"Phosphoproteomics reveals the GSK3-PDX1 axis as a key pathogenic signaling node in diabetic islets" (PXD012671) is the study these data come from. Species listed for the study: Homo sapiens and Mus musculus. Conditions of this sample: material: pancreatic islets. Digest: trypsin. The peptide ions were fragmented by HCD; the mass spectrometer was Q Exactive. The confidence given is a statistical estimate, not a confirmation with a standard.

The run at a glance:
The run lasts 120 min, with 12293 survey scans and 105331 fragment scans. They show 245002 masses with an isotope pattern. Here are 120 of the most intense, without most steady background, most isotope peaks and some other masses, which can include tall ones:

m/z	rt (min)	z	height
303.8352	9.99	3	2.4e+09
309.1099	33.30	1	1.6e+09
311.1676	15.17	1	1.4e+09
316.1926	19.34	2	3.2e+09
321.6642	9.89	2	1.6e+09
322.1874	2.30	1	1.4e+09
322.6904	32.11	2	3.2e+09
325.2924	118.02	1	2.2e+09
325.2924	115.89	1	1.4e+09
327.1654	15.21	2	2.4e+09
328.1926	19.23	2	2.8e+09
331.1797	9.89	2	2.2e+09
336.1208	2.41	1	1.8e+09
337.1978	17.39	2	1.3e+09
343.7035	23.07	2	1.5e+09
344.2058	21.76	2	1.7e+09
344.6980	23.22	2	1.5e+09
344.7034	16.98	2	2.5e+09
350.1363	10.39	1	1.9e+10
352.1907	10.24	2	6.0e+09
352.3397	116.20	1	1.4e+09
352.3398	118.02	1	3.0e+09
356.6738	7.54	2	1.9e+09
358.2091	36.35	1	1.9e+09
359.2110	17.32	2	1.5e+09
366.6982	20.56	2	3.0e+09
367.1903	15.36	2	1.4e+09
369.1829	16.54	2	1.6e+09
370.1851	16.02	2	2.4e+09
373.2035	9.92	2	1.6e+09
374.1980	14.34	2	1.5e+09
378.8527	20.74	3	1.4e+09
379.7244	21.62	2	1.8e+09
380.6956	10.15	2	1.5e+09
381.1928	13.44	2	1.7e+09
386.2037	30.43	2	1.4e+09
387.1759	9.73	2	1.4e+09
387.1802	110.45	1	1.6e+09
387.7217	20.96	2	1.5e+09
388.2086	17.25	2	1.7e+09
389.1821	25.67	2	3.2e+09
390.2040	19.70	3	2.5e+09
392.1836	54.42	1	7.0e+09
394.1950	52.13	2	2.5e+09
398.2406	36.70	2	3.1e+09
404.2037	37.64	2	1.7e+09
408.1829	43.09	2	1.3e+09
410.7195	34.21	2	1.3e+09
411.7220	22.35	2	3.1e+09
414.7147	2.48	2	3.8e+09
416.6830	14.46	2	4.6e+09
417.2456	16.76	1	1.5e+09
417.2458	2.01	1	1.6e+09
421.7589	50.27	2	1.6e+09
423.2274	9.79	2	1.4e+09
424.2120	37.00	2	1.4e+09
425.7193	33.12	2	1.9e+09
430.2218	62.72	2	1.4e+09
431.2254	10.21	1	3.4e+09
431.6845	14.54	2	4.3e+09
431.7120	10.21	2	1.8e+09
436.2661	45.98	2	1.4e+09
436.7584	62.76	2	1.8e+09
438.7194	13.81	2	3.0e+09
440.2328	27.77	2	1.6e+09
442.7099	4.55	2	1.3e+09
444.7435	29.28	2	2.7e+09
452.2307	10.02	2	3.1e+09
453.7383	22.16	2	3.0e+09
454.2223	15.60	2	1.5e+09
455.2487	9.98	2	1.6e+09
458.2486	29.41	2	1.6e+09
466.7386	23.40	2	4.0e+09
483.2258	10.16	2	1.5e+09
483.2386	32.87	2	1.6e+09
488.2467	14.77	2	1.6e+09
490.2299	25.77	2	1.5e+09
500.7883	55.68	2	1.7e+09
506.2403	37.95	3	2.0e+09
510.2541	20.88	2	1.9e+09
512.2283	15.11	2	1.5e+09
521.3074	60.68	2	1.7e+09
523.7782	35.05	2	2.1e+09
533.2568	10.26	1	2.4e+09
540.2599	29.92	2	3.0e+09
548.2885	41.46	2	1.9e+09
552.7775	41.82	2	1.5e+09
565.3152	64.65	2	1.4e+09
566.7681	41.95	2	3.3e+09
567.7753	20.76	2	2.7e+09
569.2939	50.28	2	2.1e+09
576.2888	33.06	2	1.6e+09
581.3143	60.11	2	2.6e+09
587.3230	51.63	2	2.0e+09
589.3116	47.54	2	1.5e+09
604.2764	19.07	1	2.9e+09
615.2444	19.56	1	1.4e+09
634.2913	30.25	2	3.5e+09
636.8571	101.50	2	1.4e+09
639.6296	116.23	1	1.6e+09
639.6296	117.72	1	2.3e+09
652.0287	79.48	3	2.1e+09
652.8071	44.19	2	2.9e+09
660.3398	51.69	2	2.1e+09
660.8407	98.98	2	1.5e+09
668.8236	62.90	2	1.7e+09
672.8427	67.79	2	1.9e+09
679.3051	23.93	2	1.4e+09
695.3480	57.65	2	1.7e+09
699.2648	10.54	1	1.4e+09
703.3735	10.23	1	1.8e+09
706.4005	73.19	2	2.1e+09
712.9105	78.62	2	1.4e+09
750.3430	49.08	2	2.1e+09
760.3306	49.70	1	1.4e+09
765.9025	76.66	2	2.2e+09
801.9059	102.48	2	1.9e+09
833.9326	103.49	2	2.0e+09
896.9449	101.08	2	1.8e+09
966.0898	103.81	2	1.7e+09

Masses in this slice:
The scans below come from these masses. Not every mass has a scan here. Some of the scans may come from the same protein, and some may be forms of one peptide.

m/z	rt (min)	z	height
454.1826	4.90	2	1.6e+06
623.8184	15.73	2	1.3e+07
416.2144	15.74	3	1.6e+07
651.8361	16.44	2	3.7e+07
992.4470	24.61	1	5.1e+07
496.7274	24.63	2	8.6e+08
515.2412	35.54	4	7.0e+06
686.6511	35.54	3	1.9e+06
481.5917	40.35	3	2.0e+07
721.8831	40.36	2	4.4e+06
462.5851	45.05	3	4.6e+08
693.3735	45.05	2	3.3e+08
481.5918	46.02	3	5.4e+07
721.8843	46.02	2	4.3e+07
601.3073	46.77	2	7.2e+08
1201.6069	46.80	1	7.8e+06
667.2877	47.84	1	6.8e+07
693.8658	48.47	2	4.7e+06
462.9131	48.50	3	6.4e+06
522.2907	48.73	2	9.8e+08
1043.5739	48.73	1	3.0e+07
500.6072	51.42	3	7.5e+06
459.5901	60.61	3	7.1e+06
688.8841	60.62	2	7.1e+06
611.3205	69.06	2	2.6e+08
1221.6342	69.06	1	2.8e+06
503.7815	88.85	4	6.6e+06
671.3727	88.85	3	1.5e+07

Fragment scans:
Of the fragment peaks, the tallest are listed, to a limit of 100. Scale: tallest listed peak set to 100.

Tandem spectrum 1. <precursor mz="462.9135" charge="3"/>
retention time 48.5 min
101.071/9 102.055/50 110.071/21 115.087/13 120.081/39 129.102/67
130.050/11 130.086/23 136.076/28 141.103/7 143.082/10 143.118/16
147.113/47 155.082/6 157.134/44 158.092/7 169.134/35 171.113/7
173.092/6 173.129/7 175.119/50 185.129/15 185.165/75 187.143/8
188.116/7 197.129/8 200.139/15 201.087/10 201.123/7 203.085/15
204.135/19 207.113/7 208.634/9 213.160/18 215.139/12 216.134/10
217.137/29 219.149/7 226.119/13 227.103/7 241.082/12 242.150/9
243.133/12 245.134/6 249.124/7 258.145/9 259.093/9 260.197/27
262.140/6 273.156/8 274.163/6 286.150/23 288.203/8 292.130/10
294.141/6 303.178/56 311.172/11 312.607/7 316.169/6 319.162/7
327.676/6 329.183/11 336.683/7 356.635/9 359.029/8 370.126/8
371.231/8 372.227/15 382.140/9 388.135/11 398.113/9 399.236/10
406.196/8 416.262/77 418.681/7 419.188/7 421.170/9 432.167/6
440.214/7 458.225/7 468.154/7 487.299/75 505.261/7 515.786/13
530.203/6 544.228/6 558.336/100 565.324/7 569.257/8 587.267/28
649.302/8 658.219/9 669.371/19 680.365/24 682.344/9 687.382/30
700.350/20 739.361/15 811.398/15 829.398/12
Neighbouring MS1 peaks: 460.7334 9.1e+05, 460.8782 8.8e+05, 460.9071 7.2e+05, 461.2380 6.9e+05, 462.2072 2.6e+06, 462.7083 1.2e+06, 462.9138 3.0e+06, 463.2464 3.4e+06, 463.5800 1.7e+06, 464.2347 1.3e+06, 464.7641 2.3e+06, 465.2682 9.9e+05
Best candidate: AKQ(deam)EELEAALQR (confidence 98%)
Protein: Keratin, type II cytoskeletal 7 (KRT7, P08729) (or a close relative)
Annotation:
* 175.119 = y(1)+
* 303.178 = y(2)+
* 416.262 = y(3)+
* 208.634 = y(3)++
* 487.299 = y(4)+
* 558.336 = y(5)+
* 687.382 = y(6)+
* 200.139 = b(2)+
* 329.183 = b(3)+
* 458.225 = b(4)+
* 587.267 = b(5)+
* 294.141 = b(5)++
* 700.350 = b(6)+
* 829.398 = b(7)+
* 158.092 = y(1)-NH3+
* 286.150 = y(2)-NH3+
* 399.236 = y(3)-NH3+
* 669.371 = y(6)-H2O+
* 311.172 = b(3)-H2O+
* 440.214 = b(4)-H2O+
* 569.257 = b(5)-H2O+
* 682.344 = b(6)-H2O+
* 406.196 = b(7)-H2O++
* 370.126 = int Q(deam)EE-H2O
* 388.135 = int Q(deam)EE
* 101.071 = immonium Q
* 102.055 = immonium E

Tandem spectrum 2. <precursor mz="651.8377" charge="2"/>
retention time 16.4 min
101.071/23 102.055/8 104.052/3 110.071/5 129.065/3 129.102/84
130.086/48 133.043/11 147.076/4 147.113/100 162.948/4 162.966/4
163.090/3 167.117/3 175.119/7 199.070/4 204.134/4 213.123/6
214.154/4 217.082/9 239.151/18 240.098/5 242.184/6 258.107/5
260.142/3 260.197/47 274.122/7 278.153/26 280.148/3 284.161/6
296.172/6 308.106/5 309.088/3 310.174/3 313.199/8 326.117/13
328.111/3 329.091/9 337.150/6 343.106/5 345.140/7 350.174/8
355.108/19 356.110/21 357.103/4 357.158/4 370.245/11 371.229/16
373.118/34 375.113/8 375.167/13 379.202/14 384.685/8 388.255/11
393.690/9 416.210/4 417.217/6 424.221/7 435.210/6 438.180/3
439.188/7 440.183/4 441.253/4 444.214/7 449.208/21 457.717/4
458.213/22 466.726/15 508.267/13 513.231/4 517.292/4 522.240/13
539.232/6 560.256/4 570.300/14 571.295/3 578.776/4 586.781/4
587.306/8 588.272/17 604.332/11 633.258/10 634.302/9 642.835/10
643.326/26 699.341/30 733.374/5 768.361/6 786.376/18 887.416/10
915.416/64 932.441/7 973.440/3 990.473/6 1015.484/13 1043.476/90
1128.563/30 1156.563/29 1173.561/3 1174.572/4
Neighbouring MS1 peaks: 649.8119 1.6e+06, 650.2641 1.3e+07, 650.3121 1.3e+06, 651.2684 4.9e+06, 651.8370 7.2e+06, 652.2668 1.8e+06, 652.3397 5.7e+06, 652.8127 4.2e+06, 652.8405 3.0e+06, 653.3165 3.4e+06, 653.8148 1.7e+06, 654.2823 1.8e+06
Best candidate: (cam)-VRQEESEQIK (confidence 70%); or other (confidence 30%)
Protein: Keratin, type II cytoskeletal 7 (KRT7, P08729) (or a close relative), if the peptide is right
Annotation:
* 147.113 = y(1)+
* 260.197 = y(2)+
* 388.255 = y(3)+
* 604.332 = y(5)+
* 733.374 = y(6)+
* 990.473 = y(8)+
* 313.199 = b(2)+
* 441.253 = b(3)+
* 570.300 = b(4)+
* 699.341 = b(5)+
* 350.174 = b(5)++
* 786.376 = b(6)+
* 393.690 = b(6)++
* 915.416 = b(7)+
* 458.213 = b(7)++
* 1043.476 = b(8)+
* 522.240 = b(8)++
* 1156.563 = b(9)+
* 130.086 = y(1)-NH3+
* 242.184 = y(2)-H2O+
* 370.245 = y(3)-H2O+
* 371.229 = y(3)-NH3+
* 587.306 = y(5)-NH3+
* 973.440 = y(8)-NH3+
* 1128.563 = y(9)-H2O+
* 296.172 = b(2)-NH3+
* 768.361 = b(6)-H2O+
* 384.685 = b(6)-H2O++
* 449.208 = b(7)-H2O++
* 513.231 = b(8)-H2O++
* 129.102 = a(1)+
* 887.416 = a(7)+
* 1015.484 = a(8)+
* 642.835 = p-H2O++
* 643.326 = p-NH3++
* 199.070 = int ES-H2O
* 217.082 = int ES
* 240.098 = int QE-H2O
* 258.107 = int QE
* 345.140 = int SEQ
* 101.071 = immonium Q
* 102.055 = immonium E

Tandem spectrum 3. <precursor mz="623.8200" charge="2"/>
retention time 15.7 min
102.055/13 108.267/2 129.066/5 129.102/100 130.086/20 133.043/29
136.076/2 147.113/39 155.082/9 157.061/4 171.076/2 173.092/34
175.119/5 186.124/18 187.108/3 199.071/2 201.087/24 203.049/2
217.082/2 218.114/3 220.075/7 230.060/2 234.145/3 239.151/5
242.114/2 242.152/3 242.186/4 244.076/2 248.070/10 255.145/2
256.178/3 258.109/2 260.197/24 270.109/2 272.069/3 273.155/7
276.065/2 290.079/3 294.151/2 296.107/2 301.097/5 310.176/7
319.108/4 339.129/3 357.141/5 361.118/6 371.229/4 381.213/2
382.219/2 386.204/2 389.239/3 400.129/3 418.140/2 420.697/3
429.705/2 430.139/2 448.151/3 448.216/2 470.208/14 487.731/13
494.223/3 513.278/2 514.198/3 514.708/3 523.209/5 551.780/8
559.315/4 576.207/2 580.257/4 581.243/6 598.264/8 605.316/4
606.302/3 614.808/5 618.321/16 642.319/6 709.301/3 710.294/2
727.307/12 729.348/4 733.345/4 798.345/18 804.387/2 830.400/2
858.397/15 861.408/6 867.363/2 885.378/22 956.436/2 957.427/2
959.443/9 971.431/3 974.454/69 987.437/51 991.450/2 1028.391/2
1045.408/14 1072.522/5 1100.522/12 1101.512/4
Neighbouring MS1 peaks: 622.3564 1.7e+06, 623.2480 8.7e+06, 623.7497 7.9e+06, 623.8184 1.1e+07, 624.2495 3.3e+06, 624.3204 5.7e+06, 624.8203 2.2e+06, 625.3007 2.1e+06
Best candidate: VRQEESEQ(deam)IK (confidence 99%)
Protein: Keratin, type II cytoskeletal 7 (KRT7, P08729) (or a close relative)
Annotation:
* 147.113 = y(1)+
* 260.197 = y(2)+
* 389.239 = y(3)+
* 605.316 = y(5)+
* 991.450 = y(8)+
* 256.178 = b(2)+
* 513.278 = b(4)+
* 642.319 = b(5)+
* 729.348 = b(6)+
* 858.397 = b(7)+
* 429.705 = b(7)++
* 987.437 = b(8)+
* 494.223 = b(8)++
* 1100.522 = b(9)+
* 129.102 = y(1)-H2O+
* 130.086 = y(1)-NH3+
* 242.186 = y(2)-H2O+
* 371.229 = y(3)-H2O+
* 294.151 = y(5)-H2O++
* 239.151 = b(2)-NH3+
* 420.697 = b(7)-H2O++
* 830.400 = a(7)+
* 959.443 = a(8)+
* 1072.522 = a(9)+
* 614.808 = p-H2O++
* 102.055 = immonium E

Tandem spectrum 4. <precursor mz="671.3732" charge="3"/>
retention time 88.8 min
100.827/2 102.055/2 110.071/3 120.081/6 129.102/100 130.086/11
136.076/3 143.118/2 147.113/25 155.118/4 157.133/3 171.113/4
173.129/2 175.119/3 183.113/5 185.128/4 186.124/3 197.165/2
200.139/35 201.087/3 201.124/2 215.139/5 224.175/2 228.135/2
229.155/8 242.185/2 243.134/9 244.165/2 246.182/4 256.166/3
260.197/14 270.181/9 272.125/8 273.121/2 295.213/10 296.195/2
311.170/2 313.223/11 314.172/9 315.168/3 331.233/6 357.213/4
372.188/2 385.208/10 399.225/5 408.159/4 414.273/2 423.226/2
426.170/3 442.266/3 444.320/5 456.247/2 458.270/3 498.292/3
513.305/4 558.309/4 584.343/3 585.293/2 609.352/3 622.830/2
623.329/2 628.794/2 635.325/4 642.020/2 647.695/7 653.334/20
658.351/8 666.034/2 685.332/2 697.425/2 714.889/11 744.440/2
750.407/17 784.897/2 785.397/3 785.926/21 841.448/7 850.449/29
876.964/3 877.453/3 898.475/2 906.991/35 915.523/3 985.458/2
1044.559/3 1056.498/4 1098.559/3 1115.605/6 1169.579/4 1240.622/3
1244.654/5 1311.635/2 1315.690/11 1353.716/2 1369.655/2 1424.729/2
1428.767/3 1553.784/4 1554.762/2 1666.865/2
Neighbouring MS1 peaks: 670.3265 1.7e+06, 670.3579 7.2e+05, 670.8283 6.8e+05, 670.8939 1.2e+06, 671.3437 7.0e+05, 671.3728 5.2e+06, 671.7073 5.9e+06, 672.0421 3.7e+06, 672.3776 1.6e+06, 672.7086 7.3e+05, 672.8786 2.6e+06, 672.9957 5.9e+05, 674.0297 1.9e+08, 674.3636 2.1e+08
Best candidate: AKLEAAIAEAEERGELALK (confidence 99%)
Protein: Keratin, type II cytoskeletal 7 (KRT7, P08729) (or a close relative)
Annotation:
* 147.113 = y(1)+
* 260.197 = y(2)+
* 331.233 = y(3)+
* 444.320 = y(4)+
* 915.523 = y(8)+
* 458.270 = y(8)++
* 1044.559 = y(9)+
* 1115.605 = y(10)+
* 558.309 = y(10)++
* 1244.654 = y(11)+
* 622.830 = y(11)++
* 1315.690 = y(12)+
* 658.351 = y(12)++
* 1428.767 = y(13)+
* 714.889 = y(13)++
* 750.407 = y(14)++
* 785.926 = y(15)++
* 850.449 = y(16)++
* 906.991 = y(17)++
* 647.695 = y(18)+++
* 200.139 = b(2)+
* 313.223 = b(3)+
* 442.266 = b(4)+
* 513.305 = b(5)+
* 584.343 = b(6)+
* 697.425 = b(7)+
* 784.897 = b(15)++
* 841.448 = b(16)++
* 876.964 = b(17)++
* 129.102 = y(1)-H2O+
* 130.086 = y(1)-NH3+
* 242.185 = y(2)-H2O+
* 898.475 = y(17)-NH3++
* 183.113 = b(2)-NH3+
* 295.213 = b(3)-H2O+
* 296.195 = b(3)-NH3+
* 414.273 = a(4)+
* 157.133 = int AI-CO
* 185.128 = int AI
* 201.087 = int EA
* 215.139 = int LE-CO
* 243.134 = int LE
* 256.166 = int AAI
* 272.125 = int EAA
* 314.172 = int LEA
* 385.208 = int LEAA
* 102.055 = immonium E
* 623.329 = y(11)++ M+1
* 785.397 = b(15)++ M+1

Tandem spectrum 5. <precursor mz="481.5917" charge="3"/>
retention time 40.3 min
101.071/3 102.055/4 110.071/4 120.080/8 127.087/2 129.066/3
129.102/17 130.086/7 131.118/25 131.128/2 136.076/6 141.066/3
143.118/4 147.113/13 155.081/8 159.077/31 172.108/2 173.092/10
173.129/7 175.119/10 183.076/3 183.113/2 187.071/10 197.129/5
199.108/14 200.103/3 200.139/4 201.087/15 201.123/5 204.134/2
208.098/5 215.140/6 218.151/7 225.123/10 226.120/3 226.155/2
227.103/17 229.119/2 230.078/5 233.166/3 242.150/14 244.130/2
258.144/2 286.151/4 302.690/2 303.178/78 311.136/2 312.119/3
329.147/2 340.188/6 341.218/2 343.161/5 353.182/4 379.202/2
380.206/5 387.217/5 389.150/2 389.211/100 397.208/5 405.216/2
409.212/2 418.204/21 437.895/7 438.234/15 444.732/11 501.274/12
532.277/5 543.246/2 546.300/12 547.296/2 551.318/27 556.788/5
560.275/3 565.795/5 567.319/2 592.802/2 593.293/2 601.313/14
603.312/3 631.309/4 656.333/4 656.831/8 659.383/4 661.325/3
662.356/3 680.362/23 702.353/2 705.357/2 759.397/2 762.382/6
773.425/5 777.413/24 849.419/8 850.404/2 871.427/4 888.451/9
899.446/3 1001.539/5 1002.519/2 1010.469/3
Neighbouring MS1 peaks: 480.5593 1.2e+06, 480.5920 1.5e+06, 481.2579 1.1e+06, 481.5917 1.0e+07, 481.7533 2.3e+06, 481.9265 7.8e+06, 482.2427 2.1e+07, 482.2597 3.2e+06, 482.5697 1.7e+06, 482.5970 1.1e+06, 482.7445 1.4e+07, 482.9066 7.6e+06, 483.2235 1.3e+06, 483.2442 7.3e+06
Best candidate: LQAEIDNIKN(deam)QR (confidence 99%)
Protein: Keratin, type II cytoskeletal 7 (KRT7, P08729) (or a close relative)
Annotation:
* 175.119 = y(1)+
* 303.178 = y(2)+
* 418.204 = y(3)+
* 546.300 = y(4)+
* 659.383 = y(5)+
* 773.425 = y(6)+
* 387.217 = y(6)++
* 888.451 = y(7)+
* 444.732 = y(7)++
* 1001.539 = y(8)+
* 501.274 = y(8)++
* 565.795 = y(9)++
* 601.313 = y(10)++
* 242.150 = b(2)+
* 286.151 = y(2)-NH3+
* 871.427 = y(7)-NH3+
* 556.788 = y(9)-H2O++
* 592.802 = y(10)-NH3++
* 656.333 = y(11)-H2O++
* 656.831 = y(11)-NH3++
* 225.123 = b(2)-NH3+
* 311.136 = int QAE-H2O
* 329.147 = int QAE
* 343.161 = int IDN
* 101.071 = immonium Q
* 102.055 = immonium E

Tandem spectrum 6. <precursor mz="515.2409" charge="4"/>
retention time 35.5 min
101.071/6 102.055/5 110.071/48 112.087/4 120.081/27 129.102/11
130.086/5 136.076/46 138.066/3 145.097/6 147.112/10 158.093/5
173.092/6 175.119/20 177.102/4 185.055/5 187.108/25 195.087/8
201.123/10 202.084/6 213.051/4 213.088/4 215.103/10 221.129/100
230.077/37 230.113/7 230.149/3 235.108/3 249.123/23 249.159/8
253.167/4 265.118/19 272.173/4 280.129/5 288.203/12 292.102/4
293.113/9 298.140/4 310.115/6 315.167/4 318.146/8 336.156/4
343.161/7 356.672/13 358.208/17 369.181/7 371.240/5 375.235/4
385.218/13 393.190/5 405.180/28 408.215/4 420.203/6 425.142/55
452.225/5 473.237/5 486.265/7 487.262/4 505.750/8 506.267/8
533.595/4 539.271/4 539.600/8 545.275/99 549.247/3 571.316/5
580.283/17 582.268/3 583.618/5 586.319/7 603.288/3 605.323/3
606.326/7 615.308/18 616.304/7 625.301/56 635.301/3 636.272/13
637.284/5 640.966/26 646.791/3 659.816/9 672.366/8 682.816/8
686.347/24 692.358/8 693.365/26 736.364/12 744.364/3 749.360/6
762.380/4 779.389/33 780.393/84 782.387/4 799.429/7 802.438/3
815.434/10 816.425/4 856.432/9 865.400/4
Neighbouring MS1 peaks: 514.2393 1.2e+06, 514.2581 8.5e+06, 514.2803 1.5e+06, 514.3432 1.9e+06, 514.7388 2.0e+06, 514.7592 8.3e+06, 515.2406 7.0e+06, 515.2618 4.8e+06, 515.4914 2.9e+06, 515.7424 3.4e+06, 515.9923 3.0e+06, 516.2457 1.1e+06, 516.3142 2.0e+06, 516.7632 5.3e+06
Best candidate: HGDDLRN(deam)TRNEISEMNR (confidence 98%)
Protein: Keratin, type II cytoskeletal 7 (KRT7, P08729) (or a close relative)
Annotation:
* 175.119 = y(1)+
* 420.203 = y(3)+
* 549.247 = y(4)+
* 636.272 = y(5)+
* 749.360 = y(6)+
* 625.301 = y(10)++
* 682.816 = y(11)++
* 545.275 = y(13)+++
* 583.618 = y(14)+++
* 640.966 = y(16)+++
* 195.087 = b(2)+
* 310.115 = b(3)+
* 425.142 = b(4)+
* 405.180 = b(7)++
* 158.093 = y(1)-NH3+
* 292.102 = b(3)-H2O+
* 582.268 = b(10)-NH3++
* 646.791 = b(11)-NH3++
* 385.218 = int DLR
* 486.265 = int LRN(deam)T
* 102.055 = immonium E
* 110.071 = immonium H
* 112.087 = immonium R-NH3

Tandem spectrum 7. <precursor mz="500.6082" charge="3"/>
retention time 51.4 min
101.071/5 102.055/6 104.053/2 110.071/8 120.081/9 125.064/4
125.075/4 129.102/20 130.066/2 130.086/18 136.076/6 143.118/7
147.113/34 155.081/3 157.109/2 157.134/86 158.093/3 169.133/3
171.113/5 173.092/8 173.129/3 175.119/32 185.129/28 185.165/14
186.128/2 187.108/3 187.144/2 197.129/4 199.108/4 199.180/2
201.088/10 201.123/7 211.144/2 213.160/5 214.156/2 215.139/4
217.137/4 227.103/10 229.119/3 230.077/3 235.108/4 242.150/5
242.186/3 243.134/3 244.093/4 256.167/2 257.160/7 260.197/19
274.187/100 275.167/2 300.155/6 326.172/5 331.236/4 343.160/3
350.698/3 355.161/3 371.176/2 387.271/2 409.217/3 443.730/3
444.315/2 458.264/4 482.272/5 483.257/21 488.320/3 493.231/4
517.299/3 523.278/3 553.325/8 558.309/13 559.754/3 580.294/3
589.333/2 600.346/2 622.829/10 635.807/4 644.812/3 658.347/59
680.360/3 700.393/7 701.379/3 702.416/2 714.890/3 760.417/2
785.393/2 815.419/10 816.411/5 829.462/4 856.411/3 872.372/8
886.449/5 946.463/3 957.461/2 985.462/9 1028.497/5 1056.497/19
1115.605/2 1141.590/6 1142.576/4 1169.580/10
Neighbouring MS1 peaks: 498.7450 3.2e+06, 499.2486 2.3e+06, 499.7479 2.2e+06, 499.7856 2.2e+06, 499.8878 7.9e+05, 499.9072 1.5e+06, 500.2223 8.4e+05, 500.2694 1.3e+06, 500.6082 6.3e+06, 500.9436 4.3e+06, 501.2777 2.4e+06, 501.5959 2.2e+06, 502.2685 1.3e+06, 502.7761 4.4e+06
Compared with scan 4, the neutral mass is about 512.29 Da lighter. The peaks in common include that scan's y(3)+, y(4)+, y(8)++, y(10)+, y(10)++, y(11)++, y(12)++ and y(13)++. Moved by the same mass: scan 4's b(7)+ to 185.129 (b(2)+ here).
Best candidate: AIAEAEERGELALK (confidence 99%)
Protein: Keratin, type II cytoskeletal 7 (KRT7, P08729) (or a close relative)
Annotation:
* 147.113 = y(1)+
* 260.197 = y(2)+
* 331.236 = y(3)+
* 444.315 = y(4)+
* 458.264 = y(8)++
* 1115.605 = y(10)+
* 558.309 = y(10)++
* 622.829 = y(11)++
* 658.347 = y(12)++
* 714.890 = y(13)++
* 185.129 = b(2)+
* 256.167 = b(3)+
* 1056.497 = b(10)+
* 1169.580 = b(11)+
* 129.102 = y(1)-H2O+
* 130.086 = y(1)-NH3+
* 242.186 = y(2)-H2O+
* 157.134 = a(2)+
* 1028.497 = a(10)+
* 1141.590 = a(11)+
* 300.155 = int GEL
* 102.055 = immonium E

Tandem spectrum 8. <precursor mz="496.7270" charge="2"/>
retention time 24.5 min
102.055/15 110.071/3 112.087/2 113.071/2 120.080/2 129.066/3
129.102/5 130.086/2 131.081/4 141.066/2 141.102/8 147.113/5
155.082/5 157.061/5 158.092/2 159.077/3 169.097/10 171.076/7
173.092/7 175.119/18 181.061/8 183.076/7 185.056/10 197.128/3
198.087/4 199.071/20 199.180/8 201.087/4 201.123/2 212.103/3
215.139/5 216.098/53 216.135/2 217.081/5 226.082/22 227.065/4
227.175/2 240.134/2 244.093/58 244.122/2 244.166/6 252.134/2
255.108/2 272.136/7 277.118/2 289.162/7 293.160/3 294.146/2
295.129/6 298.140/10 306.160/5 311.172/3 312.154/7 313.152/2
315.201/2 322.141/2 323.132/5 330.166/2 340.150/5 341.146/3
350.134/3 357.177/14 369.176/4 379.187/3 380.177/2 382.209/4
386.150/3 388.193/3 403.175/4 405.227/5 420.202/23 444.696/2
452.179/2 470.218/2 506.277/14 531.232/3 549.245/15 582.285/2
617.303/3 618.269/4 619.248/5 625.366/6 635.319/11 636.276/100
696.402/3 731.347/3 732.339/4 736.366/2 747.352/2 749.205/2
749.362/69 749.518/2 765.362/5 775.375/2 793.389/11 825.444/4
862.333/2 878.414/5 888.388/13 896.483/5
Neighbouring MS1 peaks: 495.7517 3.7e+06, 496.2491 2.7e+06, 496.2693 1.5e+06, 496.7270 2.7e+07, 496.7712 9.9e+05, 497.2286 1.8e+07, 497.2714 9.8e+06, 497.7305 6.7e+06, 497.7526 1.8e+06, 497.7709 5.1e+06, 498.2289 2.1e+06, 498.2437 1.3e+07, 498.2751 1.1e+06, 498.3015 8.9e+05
Against scan 6, the neutral mass is about 1065.50 Da lighter. Recurring here: scan 6's y(1)+, y(3)+, y(4)+, y(5)+ and y(6)+.
Best candidate: NEISEMNR (confidence 99%)
Protein: Keratin, type II cytoskeletal 7 (KRT7, P08729) (or a close relative)
Annotation:
* 175.119 = y(1)+
* 289.162 = y(2)+
* 420.202 = y(3)+
* 549.245 = y(4)+
* 636.276 = y(5)+
* 749.362 = y(6)+
* 244.093 = b(2)+
* 357.177 = b(3)+
* 158.092 = y(1)-NH3+
* 272.136 = y(2)-NH3+
* 403.175 = y(3)-NH3+
* 531.232 = y(4)-H2O+
* 618.269 = y(5)-H2O+
* 619.248 = y(5)-NH3+
* 731.347 = y(6)-H2O+
* 732.339 = y(6)-NH3+
* 226.082 = b(2)-H2O+
* 227.065 = b(2)-NH3+
* 340.150 = b(3)-NH3+
* 216.098 = a(2)+
* 199.071 = int SE-H2O
* 201.123 = int IS
* 217.081 = int SE
* 312.154 = int EIS-H2O
* 330.166 = int EIS
* 102.055 = immonium E
* 112.087 = immonium R-NH3

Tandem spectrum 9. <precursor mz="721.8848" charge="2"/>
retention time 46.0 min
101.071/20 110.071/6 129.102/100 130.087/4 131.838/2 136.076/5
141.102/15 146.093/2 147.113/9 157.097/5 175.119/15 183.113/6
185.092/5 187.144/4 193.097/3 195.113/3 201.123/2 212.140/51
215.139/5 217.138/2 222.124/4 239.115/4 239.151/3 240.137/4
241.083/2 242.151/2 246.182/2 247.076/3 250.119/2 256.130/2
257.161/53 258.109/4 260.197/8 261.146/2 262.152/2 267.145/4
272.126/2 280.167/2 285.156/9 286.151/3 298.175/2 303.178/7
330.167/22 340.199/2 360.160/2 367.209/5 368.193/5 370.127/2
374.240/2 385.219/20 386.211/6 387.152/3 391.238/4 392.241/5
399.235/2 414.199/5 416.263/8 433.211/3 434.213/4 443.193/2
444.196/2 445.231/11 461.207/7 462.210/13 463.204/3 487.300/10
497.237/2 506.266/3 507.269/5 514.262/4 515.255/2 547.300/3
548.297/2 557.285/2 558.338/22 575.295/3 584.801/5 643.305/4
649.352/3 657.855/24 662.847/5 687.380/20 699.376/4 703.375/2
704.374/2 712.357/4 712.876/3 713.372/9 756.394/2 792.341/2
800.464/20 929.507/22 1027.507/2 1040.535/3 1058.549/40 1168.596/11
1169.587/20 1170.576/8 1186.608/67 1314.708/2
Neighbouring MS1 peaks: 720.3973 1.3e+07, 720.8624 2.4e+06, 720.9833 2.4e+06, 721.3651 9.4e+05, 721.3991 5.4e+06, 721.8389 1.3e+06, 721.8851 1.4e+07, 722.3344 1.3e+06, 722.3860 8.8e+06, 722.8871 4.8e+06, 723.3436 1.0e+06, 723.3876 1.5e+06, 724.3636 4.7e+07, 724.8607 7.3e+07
Compared with scan 1, the neutral mass is about 56.04 Da heavier. Shared peaks include scan 1's y(1)+, y(2)+, y(3)+, y(4)+, y(5)+ and y(6)+. Moved by the same mass: that scan's b(3)+ to 385.219, b(4)+ to 514.262, b(5)+ to 643.305, b(6)+ to 756.394.
Best candidate: (cam)-AKQEELEAALQR (confidence 85%); or other (confidence 15%)
Protein: Keratin, type II cytoskeletal 7 (KRT7, P08729) (or a close relative)
Annotation:
* 175.119 = y(1)+
* 303.178 = y(2)+
* 416.263 = y(3)+
* 487.300 = y(4)+
* 558.338 = y(5)+
* 687.380 = y(6)+
* 800.464 = y(7)+
* 929.507 = y(8)+
* 1058.549 = y(9)+
* 1186.608 = y(10)+
* 1314.708 = y(11)+
* 657.855 = y(11)++
* 257.161 = b(2)+
* 385.219 = b(3)+
* 514.262 = b(4)+
* 643.305 = b(5)+
* 756.394 = b(6)+
* 1027.507 = b(9)+
* 286.151 = y(2)-NH3+
* 399.235 = y(3)-NH3+
* 1040.535 = y(9)-H2O+
* 1168.596 = y(10)-H2O+
* 1169.587 = y(10)-NH3+
* 584.801 = y(10)-H2O++
* 239.151 = b(2)-H2O+
* 240.137 = b(2)-NH3+
* 367.209 = b(3)-H2O+
* 368.193 = b(3)-NH3+
* 497.237 = b(4)-NH3+
* 434.213 = b(7)-H2O++
* 101.071 = a(1)+
* 712.876 = p-H2O++
* 713.372 = p-NH3++
* 242.151 = int LQ
* 258.109 = int QE
* 272.126 = int EAA
* 387.152 = int QEE

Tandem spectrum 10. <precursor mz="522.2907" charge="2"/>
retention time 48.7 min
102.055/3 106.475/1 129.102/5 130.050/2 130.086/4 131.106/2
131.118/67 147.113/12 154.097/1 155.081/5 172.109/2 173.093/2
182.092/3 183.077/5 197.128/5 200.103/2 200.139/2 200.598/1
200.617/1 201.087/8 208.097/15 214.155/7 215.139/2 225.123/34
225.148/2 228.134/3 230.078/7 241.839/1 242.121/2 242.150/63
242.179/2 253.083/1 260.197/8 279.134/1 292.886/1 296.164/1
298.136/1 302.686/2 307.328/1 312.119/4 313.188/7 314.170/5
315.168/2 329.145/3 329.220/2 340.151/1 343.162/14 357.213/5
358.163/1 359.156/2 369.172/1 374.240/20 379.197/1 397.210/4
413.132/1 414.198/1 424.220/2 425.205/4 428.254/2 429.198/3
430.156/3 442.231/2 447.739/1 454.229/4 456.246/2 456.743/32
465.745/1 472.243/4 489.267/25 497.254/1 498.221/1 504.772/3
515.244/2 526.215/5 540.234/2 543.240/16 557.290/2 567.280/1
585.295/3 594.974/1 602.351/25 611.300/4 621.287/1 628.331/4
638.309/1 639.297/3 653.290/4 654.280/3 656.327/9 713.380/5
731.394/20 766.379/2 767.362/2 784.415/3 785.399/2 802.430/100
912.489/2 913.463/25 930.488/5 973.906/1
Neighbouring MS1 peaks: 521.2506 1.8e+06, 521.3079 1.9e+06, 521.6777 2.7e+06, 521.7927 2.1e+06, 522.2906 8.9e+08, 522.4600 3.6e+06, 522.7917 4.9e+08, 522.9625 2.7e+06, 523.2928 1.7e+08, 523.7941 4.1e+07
Against scan 5, the neutral mass is about 399.19 Da lighter. Recurring here: scan 5's b(2)+. Shifted by that mass: that scan's y(4)+ to 147.113 (y(1)+ here), y(5)+ to 260.197 (y(2)+ here), y(6)+ to 374.240 (y(3)+ here), y(7)+ to 489.267 (y(4)+ here), y(8)+ to 602.351 (y(5)+ here).
Best candidate: LQAEIDNIK (confidence 99%)
Protein: Keratin, type II cytoskeletal 7 (KRT7, P08729) (or a close relative)
Annotation:
* 147.113 = y(1)+
* 260.197 = y(2)+
* 374.240 = y(3)+
* 489.267 = y(4)+
* 602.351 = y(5)+
* 731.394 = y(6)+
* 802.430 = y(7)+
* 930.488 = y(8)+
* 465.745 = y(8)++
* 242.150 = b(2)+
* 313.188 = b(3)+
* 442.231 = b(4)+
* 129.102 = y(1)-H2O+
* 130.086 = y(1)-NH3+
* 357.213 = y(3)-NH3+
* 472.243 = y(4)-NH3+
* 713.380 = y(6)-H2O+
* 784.415 = y(7)-H2O+
* 785.399 = y(7)-NH3+
* 913.463 = y(8)-NH3+
* 456.743 = y(8)-H2O++
* 225.123 = b(2)-NH3+
* 296.164 = b(3)-NH3+
* 424.220 = b(4)-H2O+
* 425.205 = b(4)-NH3+
* 766.379 = b(7)-H2O+
* 767.362 = b(7)-NH3+
* 214.155 = a(2)+
* 172.109 = int QA-CO
* 173.093 = int AE-CO
* 183.077 = int AE-H2O
* 200.103 = int QA
* 200.139 = int NI-CO
* 201.087 = int AE
* 228.134 = int NI
* 230.078 = int DN
* 314.170 = int AEI
* 329.145 = int QAE
* 340.151 = int EID-H2O
* 343.162 = int IDN
* 358.163 = int EID
* 429.198 = int AEID
* 456.246 = int IDNI
* 102.055 = immonium E

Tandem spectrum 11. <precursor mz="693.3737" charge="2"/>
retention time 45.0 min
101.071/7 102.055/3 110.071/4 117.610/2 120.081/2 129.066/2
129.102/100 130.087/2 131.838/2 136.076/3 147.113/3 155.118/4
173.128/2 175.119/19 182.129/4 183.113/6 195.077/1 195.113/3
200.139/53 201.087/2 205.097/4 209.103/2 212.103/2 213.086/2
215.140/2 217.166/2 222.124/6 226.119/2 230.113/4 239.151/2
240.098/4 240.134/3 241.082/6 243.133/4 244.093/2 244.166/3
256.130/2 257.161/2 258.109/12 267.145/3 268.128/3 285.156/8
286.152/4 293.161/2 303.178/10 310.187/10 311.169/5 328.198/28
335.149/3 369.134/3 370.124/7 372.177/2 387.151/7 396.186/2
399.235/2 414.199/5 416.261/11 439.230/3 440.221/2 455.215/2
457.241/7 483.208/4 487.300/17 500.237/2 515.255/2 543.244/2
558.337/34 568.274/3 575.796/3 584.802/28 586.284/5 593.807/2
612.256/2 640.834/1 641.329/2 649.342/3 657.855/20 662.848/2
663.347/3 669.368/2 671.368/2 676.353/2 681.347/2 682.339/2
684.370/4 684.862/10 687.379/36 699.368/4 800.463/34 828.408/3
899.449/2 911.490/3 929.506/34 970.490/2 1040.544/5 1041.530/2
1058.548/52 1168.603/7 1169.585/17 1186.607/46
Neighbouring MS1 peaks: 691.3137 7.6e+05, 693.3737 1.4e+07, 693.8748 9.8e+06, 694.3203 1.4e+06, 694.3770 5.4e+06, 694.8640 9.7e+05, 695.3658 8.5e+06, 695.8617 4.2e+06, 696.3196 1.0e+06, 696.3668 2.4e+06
Against scan 9, the neutral mass is about 57.02 Da lighter. The peaks in common include that scan's y(4)+, y(5)+, y(6)+, y(7)+, y(8)+, y(9)+, y(10)+ and y(11)++. Shifted by that mass: that scan's b(2)+ to 200.139, b(3)+ to 328.198, b(4)+ to 457.241, b(5)+ to 586.284, b(6)+ to 699.368.
Best candidate: AKQEELEAALQR (confidence 99%)
Protein: Keratin, type II cytoskeletal 7 (KRT7, P08729) (or a close relative)
Annotation:
* 175.119 = y(1)+
* 303.178 = y(2)+
* 416.261 = y(3)+
* 487.300 = y(4)+
* 558.337 = y(5)+
* 687.379 = y(6)+
* 800.463 = y(7)+
* 929.506 = y(8)+
* 1058.548 = y(9)+
* 1186.607 = y(10)+
* 593.807 = y(10)++
* 657.855 = y(11)++
* 200.139 = b(2)+
* 328.198 = b(3)+
* 457.241 = b(4)+
* 586.284 = b(5)+
* 699.368 = b(6)+
* 828.408 = b(7)+
* 899.449 = b(8)+
* 970.490 = b(9)+
* 286.152 = y(2)-NH3+
* 399.235 = y(3)-NH3+
* 669.368 = y(6)-H2O+
* 911.490 = y(8)-H2O+
* 1040.544 = y(9)-H2O+
* 1041.530 = y(9)-NH3+
* 1168.603 = y(10)-H2O+
* 1169.585 = y(10)-NH3+
* 584.802 = y(10)-H2O++
* 649.342 = y(11)-NH3++
* 182.129 = b(2)-H2O+
* 183.113 = b(2)-NH3+
* 310.187 = b(3)-H2O+
* 311.169 = b(3)-NH3+
* 439.230 = b(4)-H2O+
* 568.274 = b(5)-H2O+
* 682.339 = b(6)-NH3+
* 671.368 = a(6)+
* 684.370 = p-H2O++
* 684.862 = p-NH3++
* 201.087 = int EA
* 215.140 = int EL-CO
* 230.113 = int QE-CO
* 240.098 = int QE-H2O
* 243.133 = int EL
* 257.161 = int KQ
* 258.109 = int QE
* 372.177 = int EEL
* 387.151 = int QEE
* 500.237 = int QEEL
* 101.071 = immonium Q
* 102.055 = immonium E

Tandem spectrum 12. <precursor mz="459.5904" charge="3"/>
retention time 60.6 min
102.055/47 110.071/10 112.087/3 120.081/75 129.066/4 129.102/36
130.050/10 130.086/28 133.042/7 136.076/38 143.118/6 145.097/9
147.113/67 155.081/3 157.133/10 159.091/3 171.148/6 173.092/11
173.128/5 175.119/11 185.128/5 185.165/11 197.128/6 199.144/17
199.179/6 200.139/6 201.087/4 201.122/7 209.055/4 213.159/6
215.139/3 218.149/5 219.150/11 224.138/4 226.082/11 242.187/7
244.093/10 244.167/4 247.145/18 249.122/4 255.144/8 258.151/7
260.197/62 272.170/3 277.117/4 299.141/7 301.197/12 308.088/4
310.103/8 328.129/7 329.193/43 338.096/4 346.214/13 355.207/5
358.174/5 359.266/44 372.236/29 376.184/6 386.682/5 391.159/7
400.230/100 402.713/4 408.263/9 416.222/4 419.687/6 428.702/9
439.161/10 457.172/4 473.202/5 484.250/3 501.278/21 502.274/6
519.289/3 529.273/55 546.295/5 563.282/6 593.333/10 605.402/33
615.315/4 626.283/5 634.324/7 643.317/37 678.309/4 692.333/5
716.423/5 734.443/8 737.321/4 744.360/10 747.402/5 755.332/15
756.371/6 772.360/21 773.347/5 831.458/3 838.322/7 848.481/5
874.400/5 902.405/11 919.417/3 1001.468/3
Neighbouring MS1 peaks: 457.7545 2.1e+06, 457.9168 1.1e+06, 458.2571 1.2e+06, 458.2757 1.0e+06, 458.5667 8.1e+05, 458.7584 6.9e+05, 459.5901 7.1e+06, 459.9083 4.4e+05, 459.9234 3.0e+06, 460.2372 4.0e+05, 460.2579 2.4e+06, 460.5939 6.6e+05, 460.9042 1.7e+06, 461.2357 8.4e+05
Best candidate: RTAAENEFVVLK (confidence 99%)
Protein: Keratin, type II cytoskeletal 7 (KRT7, P08729) (or a close relative)
Annotation:
* 147.113 = y(1)+
* 260.197 = y(2)+
* 359.266 = y(3)+
* 605.402 = y(5)+
* 734.443 = y(6)+
* 848.481 = y(7)+
* 329.193 = b(3)+
* 400.230 = b(4)+
* 529.273 = b(5)+
* 643.317 = b(6)+
* 772.360 = b(7)+
* 386.682 = b(7)++
* 129.102 = y(1)-H2O+
* 130.086 = y(1)-NH3+
* 242.187 = y(2)-H2O+
* 831.458 = y(7)-NH3+
* 626.283 = b(6)-NH3+
* 755.332 = b(7)-NH3+
* 902.405 = b(8)-NH3+
* 1001.468 = b(9)-NH3+
* 301.197 = a(3)+
* 372.236 = a(4)+
* 501.278 = a(5)+
* 744.360 = a(7)+
* 145.097 = int TA-CO
* 155.081 = int TA-H2O
* 171.148 = int VV-CO
* 173.092 = int TA
* 185.165 = int VL-CO
* 199.144 = int VV
* 201.087 = int AE
* 213.159 = int VL
* 219.150 = int FV-CO
* 226.082 = int EN-H2O
* 244.093 = int EN
* 247.145 = int FV
* 249.122 = int EF-CO
* 277.117 = int EF
* 346.214 = int FVV
* 358.174 = int EFV-H2O
* 376.184 = int EFV
* 391.159 = int NEF
* 102.055 = immonium E
* 112.087 = immonium R-NH3
* 120.081 = immonium F

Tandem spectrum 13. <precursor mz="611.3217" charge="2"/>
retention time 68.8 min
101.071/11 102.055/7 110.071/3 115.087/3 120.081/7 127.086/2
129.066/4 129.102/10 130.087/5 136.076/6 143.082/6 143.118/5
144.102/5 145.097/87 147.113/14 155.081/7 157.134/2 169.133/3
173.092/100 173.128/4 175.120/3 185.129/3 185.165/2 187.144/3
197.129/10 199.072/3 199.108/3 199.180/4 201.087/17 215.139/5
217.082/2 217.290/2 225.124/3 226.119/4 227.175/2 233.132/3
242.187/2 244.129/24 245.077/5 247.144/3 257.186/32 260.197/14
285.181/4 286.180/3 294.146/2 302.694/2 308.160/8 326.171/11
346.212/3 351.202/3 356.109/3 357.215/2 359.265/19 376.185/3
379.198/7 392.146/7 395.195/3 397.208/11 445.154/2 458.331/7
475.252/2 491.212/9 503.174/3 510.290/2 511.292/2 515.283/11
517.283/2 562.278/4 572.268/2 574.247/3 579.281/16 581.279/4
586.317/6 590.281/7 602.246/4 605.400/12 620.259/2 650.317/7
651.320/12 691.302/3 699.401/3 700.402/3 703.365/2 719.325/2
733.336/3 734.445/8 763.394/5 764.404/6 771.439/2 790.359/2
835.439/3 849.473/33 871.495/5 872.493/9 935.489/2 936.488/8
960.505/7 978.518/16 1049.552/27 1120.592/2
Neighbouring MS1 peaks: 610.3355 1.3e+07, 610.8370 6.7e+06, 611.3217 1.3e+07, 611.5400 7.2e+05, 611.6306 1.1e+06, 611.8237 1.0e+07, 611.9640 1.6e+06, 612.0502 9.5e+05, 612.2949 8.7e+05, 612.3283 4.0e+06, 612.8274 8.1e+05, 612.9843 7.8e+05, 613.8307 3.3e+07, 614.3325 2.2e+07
Against scan 12, the neutral mass is about 155.12 Da lighter. The peaks in common include scan 12's y(1)+, y(2)+, y(3)+, y(5)+ and y(6)+.
Best candidate: TAAEN(deam)EFVVLK (confidence 99%)
Protein: Keratin, type II cytoskeletal 7 (KRT7, P08729) (or a close relative)
Annotation:
* 147.113 = y(1)+
* 260.197 = y(2)+
* 359.265 = y(3)+
* 458.331 = y(4)+
* 605.400 = y(5)+
* 734.445 = y(6)+
* 849.473 = y(7)+
* 978.518 = y(8)+
* 1049.552 = y(9)+
* 1120.592 = y(10)+
* 173.092 = b(2)+
* 244.129 = b(3)+
* 129.102 = y(1)-H2O+
* 130.087 = y(1)-NH3+
* 242.187 = y(2)-H2O+
* 960.505 = y(8)-H2O+
* 155.081 = b(2)-H2O+
* 226.119 = b(3)-H2O+
* 145.097 = a(2)+
* 115.087 = int AA-CO
* 143.082 = int AA
* 201.087 = int AE
* 217.082 = int EN(deam)-CO
* 245.077 = int EN(deam)
* 247.144 = int FV
* 346.212 = int FVV
* 376.185 = int EFV
* 392.146 = int N(deam)EF
* 445.154 = int AEN(deam)E
* 475.252 = int EFVV
* 491.212 = int N(deam)EFV
* 102.055 = immonium E
* 120.081 = immonium F

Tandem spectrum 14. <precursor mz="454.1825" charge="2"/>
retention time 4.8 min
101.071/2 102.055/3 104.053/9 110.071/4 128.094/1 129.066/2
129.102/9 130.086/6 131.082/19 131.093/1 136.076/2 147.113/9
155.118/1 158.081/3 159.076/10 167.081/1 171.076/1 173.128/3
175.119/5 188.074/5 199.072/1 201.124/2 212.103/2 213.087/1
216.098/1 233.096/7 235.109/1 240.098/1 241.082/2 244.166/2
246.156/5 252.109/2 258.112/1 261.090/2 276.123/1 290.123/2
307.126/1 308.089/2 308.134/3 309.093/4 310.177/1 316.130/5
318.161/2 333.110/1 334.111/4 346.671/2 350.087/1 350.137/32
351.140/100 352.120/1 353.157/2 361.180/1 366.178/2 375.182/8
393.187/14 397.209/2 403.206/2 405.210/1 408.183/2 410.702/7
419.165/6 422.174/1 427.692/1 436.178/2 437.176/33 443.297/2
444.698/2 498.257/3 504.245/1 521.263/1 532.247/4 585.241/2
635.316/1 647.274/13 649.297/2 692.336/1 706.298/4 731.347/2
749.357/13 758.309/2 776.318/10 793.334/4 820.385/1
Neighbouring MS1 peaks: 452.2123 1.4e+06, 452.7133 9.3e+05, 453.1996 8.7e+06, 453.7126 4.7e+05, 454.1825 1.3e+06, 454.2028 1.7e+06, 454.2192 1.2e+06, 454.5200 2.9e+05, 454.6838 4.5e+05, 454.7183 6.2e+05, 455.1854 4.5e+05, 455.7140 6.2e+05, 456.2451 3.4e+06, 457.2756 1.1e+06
Best candidate: MEDENNR (confidence 90%)
Protein: Protein HEXIM1 (HEXIM1, O94992)
Annotation:
* 175.119 = y(1)+
* 403.206 = y(3)+
* 532.247 = y(4)+
* 647.274 = y(5)+
* 776.318 = y(6)+
* 261.090 = b(2)+
* 258.112 = y(4)-NH3++
* 758.309 = y(6)-H2O+
* 233.096 = a(2)+
* 102.055 = immonium E
* 104.053 = immonium M

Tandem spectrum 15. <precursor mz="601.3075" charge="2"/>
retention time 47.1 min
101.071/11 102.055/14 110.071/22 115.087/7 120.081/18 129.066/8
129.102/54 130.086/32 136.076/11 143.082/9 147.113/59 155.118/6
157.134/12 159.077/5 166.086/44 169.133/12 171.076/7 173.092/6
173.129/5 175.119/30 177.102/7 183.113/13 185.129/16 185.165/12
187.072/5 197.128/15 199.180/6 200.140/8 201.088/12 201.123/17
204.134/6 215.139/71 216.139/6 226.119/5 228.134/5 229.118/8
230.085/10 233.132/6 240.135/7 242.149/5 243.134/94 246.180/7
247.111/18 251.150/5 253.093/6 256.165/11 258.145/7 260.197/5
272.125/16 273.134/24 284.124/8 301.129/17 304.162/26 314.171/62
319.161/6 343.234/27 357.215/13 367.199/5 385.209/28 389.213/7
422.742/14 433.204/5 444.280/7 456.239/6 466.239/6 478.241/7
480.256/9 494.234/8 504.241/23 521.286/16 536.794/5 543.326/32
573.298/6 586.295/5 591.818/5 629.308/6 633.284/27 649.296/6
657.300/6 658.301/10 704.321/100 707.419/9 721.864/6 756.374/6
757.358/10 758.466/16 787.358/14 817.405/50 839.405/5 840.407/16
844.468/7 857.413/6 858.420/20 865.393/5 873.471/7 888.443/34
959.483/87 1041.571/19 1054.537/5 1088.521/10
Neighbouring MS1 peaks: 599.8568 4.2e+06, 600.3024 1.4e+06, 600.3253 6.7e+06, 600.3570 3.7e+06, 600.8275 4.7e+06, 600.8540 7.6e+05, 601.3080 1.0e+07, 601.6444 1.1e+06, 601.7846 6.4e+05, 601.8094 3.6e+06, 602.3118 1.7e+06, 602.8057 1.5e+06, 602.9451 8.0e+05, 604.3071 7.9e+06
Best candidate: LEAAIAEAEER (confidence 99%)
Protein: Keratin, type II cytoskeletal 7 (KRT7, P08729) (or a close relative)
Annotation:
* 175.119 = y(1)+
* 304.162 = y(2)+
* 433.204 = y(3)+
* 504.241 = y(4)+
* 633.284 = y(5)+
* 704.321 = y(6)+
* 817.405 = y(7)+
* 888.443 = y(8)+
* 959.483 = y(9)+
* 1088.521 = y(10)+
* 243.134 = b(2)+
* 314.171 = b(3)+
* 385.209 = b(4)+
* 367.199 = b(4)-H2O+
* 215.139 = a(2)+
* 357.215 = a(4)+
* 256.165 = int AAI
* 272.125 = int EAA
* 102.055 = immonium E
Further peaks fit a co-eluting peptide: GAIDHYVTPVK [z=2] - b(2)+ 129.066, y(1)+ 147.113, b(3)+ 242.149, y(2)+ 246.180, y(3)+ 343.234, y(4)+ 444.280, b(5)+ 494.234, b(6)+ 657.300, b(8)+ 857.413

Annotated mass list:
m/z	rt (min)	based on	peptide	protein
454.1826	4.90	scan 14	MEDENNR	HEXIM1
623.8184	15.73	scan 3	VRQEESEQ(deam)IK	KRT7 (or a close relative)
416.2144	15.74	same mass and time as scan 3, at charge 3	VRQEESEQ(deam)IK	KRT7 (or a close relative)
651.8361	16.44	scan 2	(cam)-VRQEESEQIK (uncertain)	KRT7 (or a close relative), if the peptide is right
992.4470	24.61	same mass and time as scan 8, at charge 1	NEISEMNR	KRT7 (or a close relative)
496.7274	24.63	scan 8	NEISEMNR	KRT7 (or a close relative)
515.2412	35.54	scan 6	HGDDLRN(deam)TRNEISEMNR	KRT7 (or a close relative)
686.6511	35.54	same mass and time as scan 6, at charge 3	HGDDLRN(deam)TRNEISEMNR	KRT7 (or a close relative)
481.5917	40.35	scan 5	LQAEIDNIKN(deam)QR	KRT7 (or a close relative)
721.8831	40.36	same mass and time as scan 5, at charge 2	LQAEIDNIKN(deam)QR	KRT7 (or a close relative)
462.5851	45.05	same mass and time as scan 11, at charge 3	AKQEELEAALQR	KRT7 (or a close relative)
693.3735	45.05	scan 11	AKQEELEAALQR	KRT7 (or a close relative)
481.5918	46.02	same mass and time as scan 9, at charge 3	(cam)-AKQEELEAALQR	KRT7 (or a close relative)
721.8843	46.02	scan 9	(cam)-AKQEELEAALQR	KRT7 (or a close relative)
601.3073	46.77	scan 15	LEAAIAEAEER	KRT7 (or a close relative)
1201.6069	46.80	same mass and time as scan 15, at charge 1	LEAAIAEAEER	KRT7 (or a close relative)
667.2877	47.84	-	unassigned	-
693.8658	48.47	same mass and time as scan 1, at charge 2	AKQ(deam)EELEAALQR	KRT7 (or a close relative)
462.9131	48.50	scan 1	AKQ(deam)EELEAALQR	KRT7 (or a close relative)
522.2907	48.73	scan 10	LQAEIDNIK	KRT7 (or a close relative)
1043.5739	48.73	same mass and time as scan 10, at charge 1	LQAEIDNIK	KRT7 (or a close relative)
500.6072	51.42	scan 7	AIAEAEERGELALK	KRT7 (or a close relative)
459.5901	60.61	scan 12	RTAAENEFVVLK	KRT7 (or a close relative)
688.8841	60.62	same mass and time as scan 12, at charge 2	RTAAENEFVVLK	KRT7 (or a close relative)
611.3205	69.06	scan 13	TAAEN(deam)EFVVLK	KRT7 (or a close relative)
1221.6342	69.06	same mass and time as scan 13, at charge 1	TAAEN(deam)EFVVLK	KRT7 (or a close relative)
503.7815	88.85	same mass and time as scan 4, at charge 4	AKLEAAIAEAEERGELALK	KRT7 (or a close relative)
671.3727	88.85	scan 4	AKLEAAIAEAEERGELALK	KRT7 (or a close relative)

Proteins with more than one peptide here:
- Scans 1, 3, 4, 5, 6, 7, 8, 9, 10, 11, 12, 13 and 15: 11 peptides of Keratin, type II cytoskeletal 7 (KRT7, P08729). These scans cover residues 87-96, 187-198, 297-313, 318-348 and 352-363 of its 469 residues. 2 of the peptides could also come from a close relative. Scan 2 may belong here too.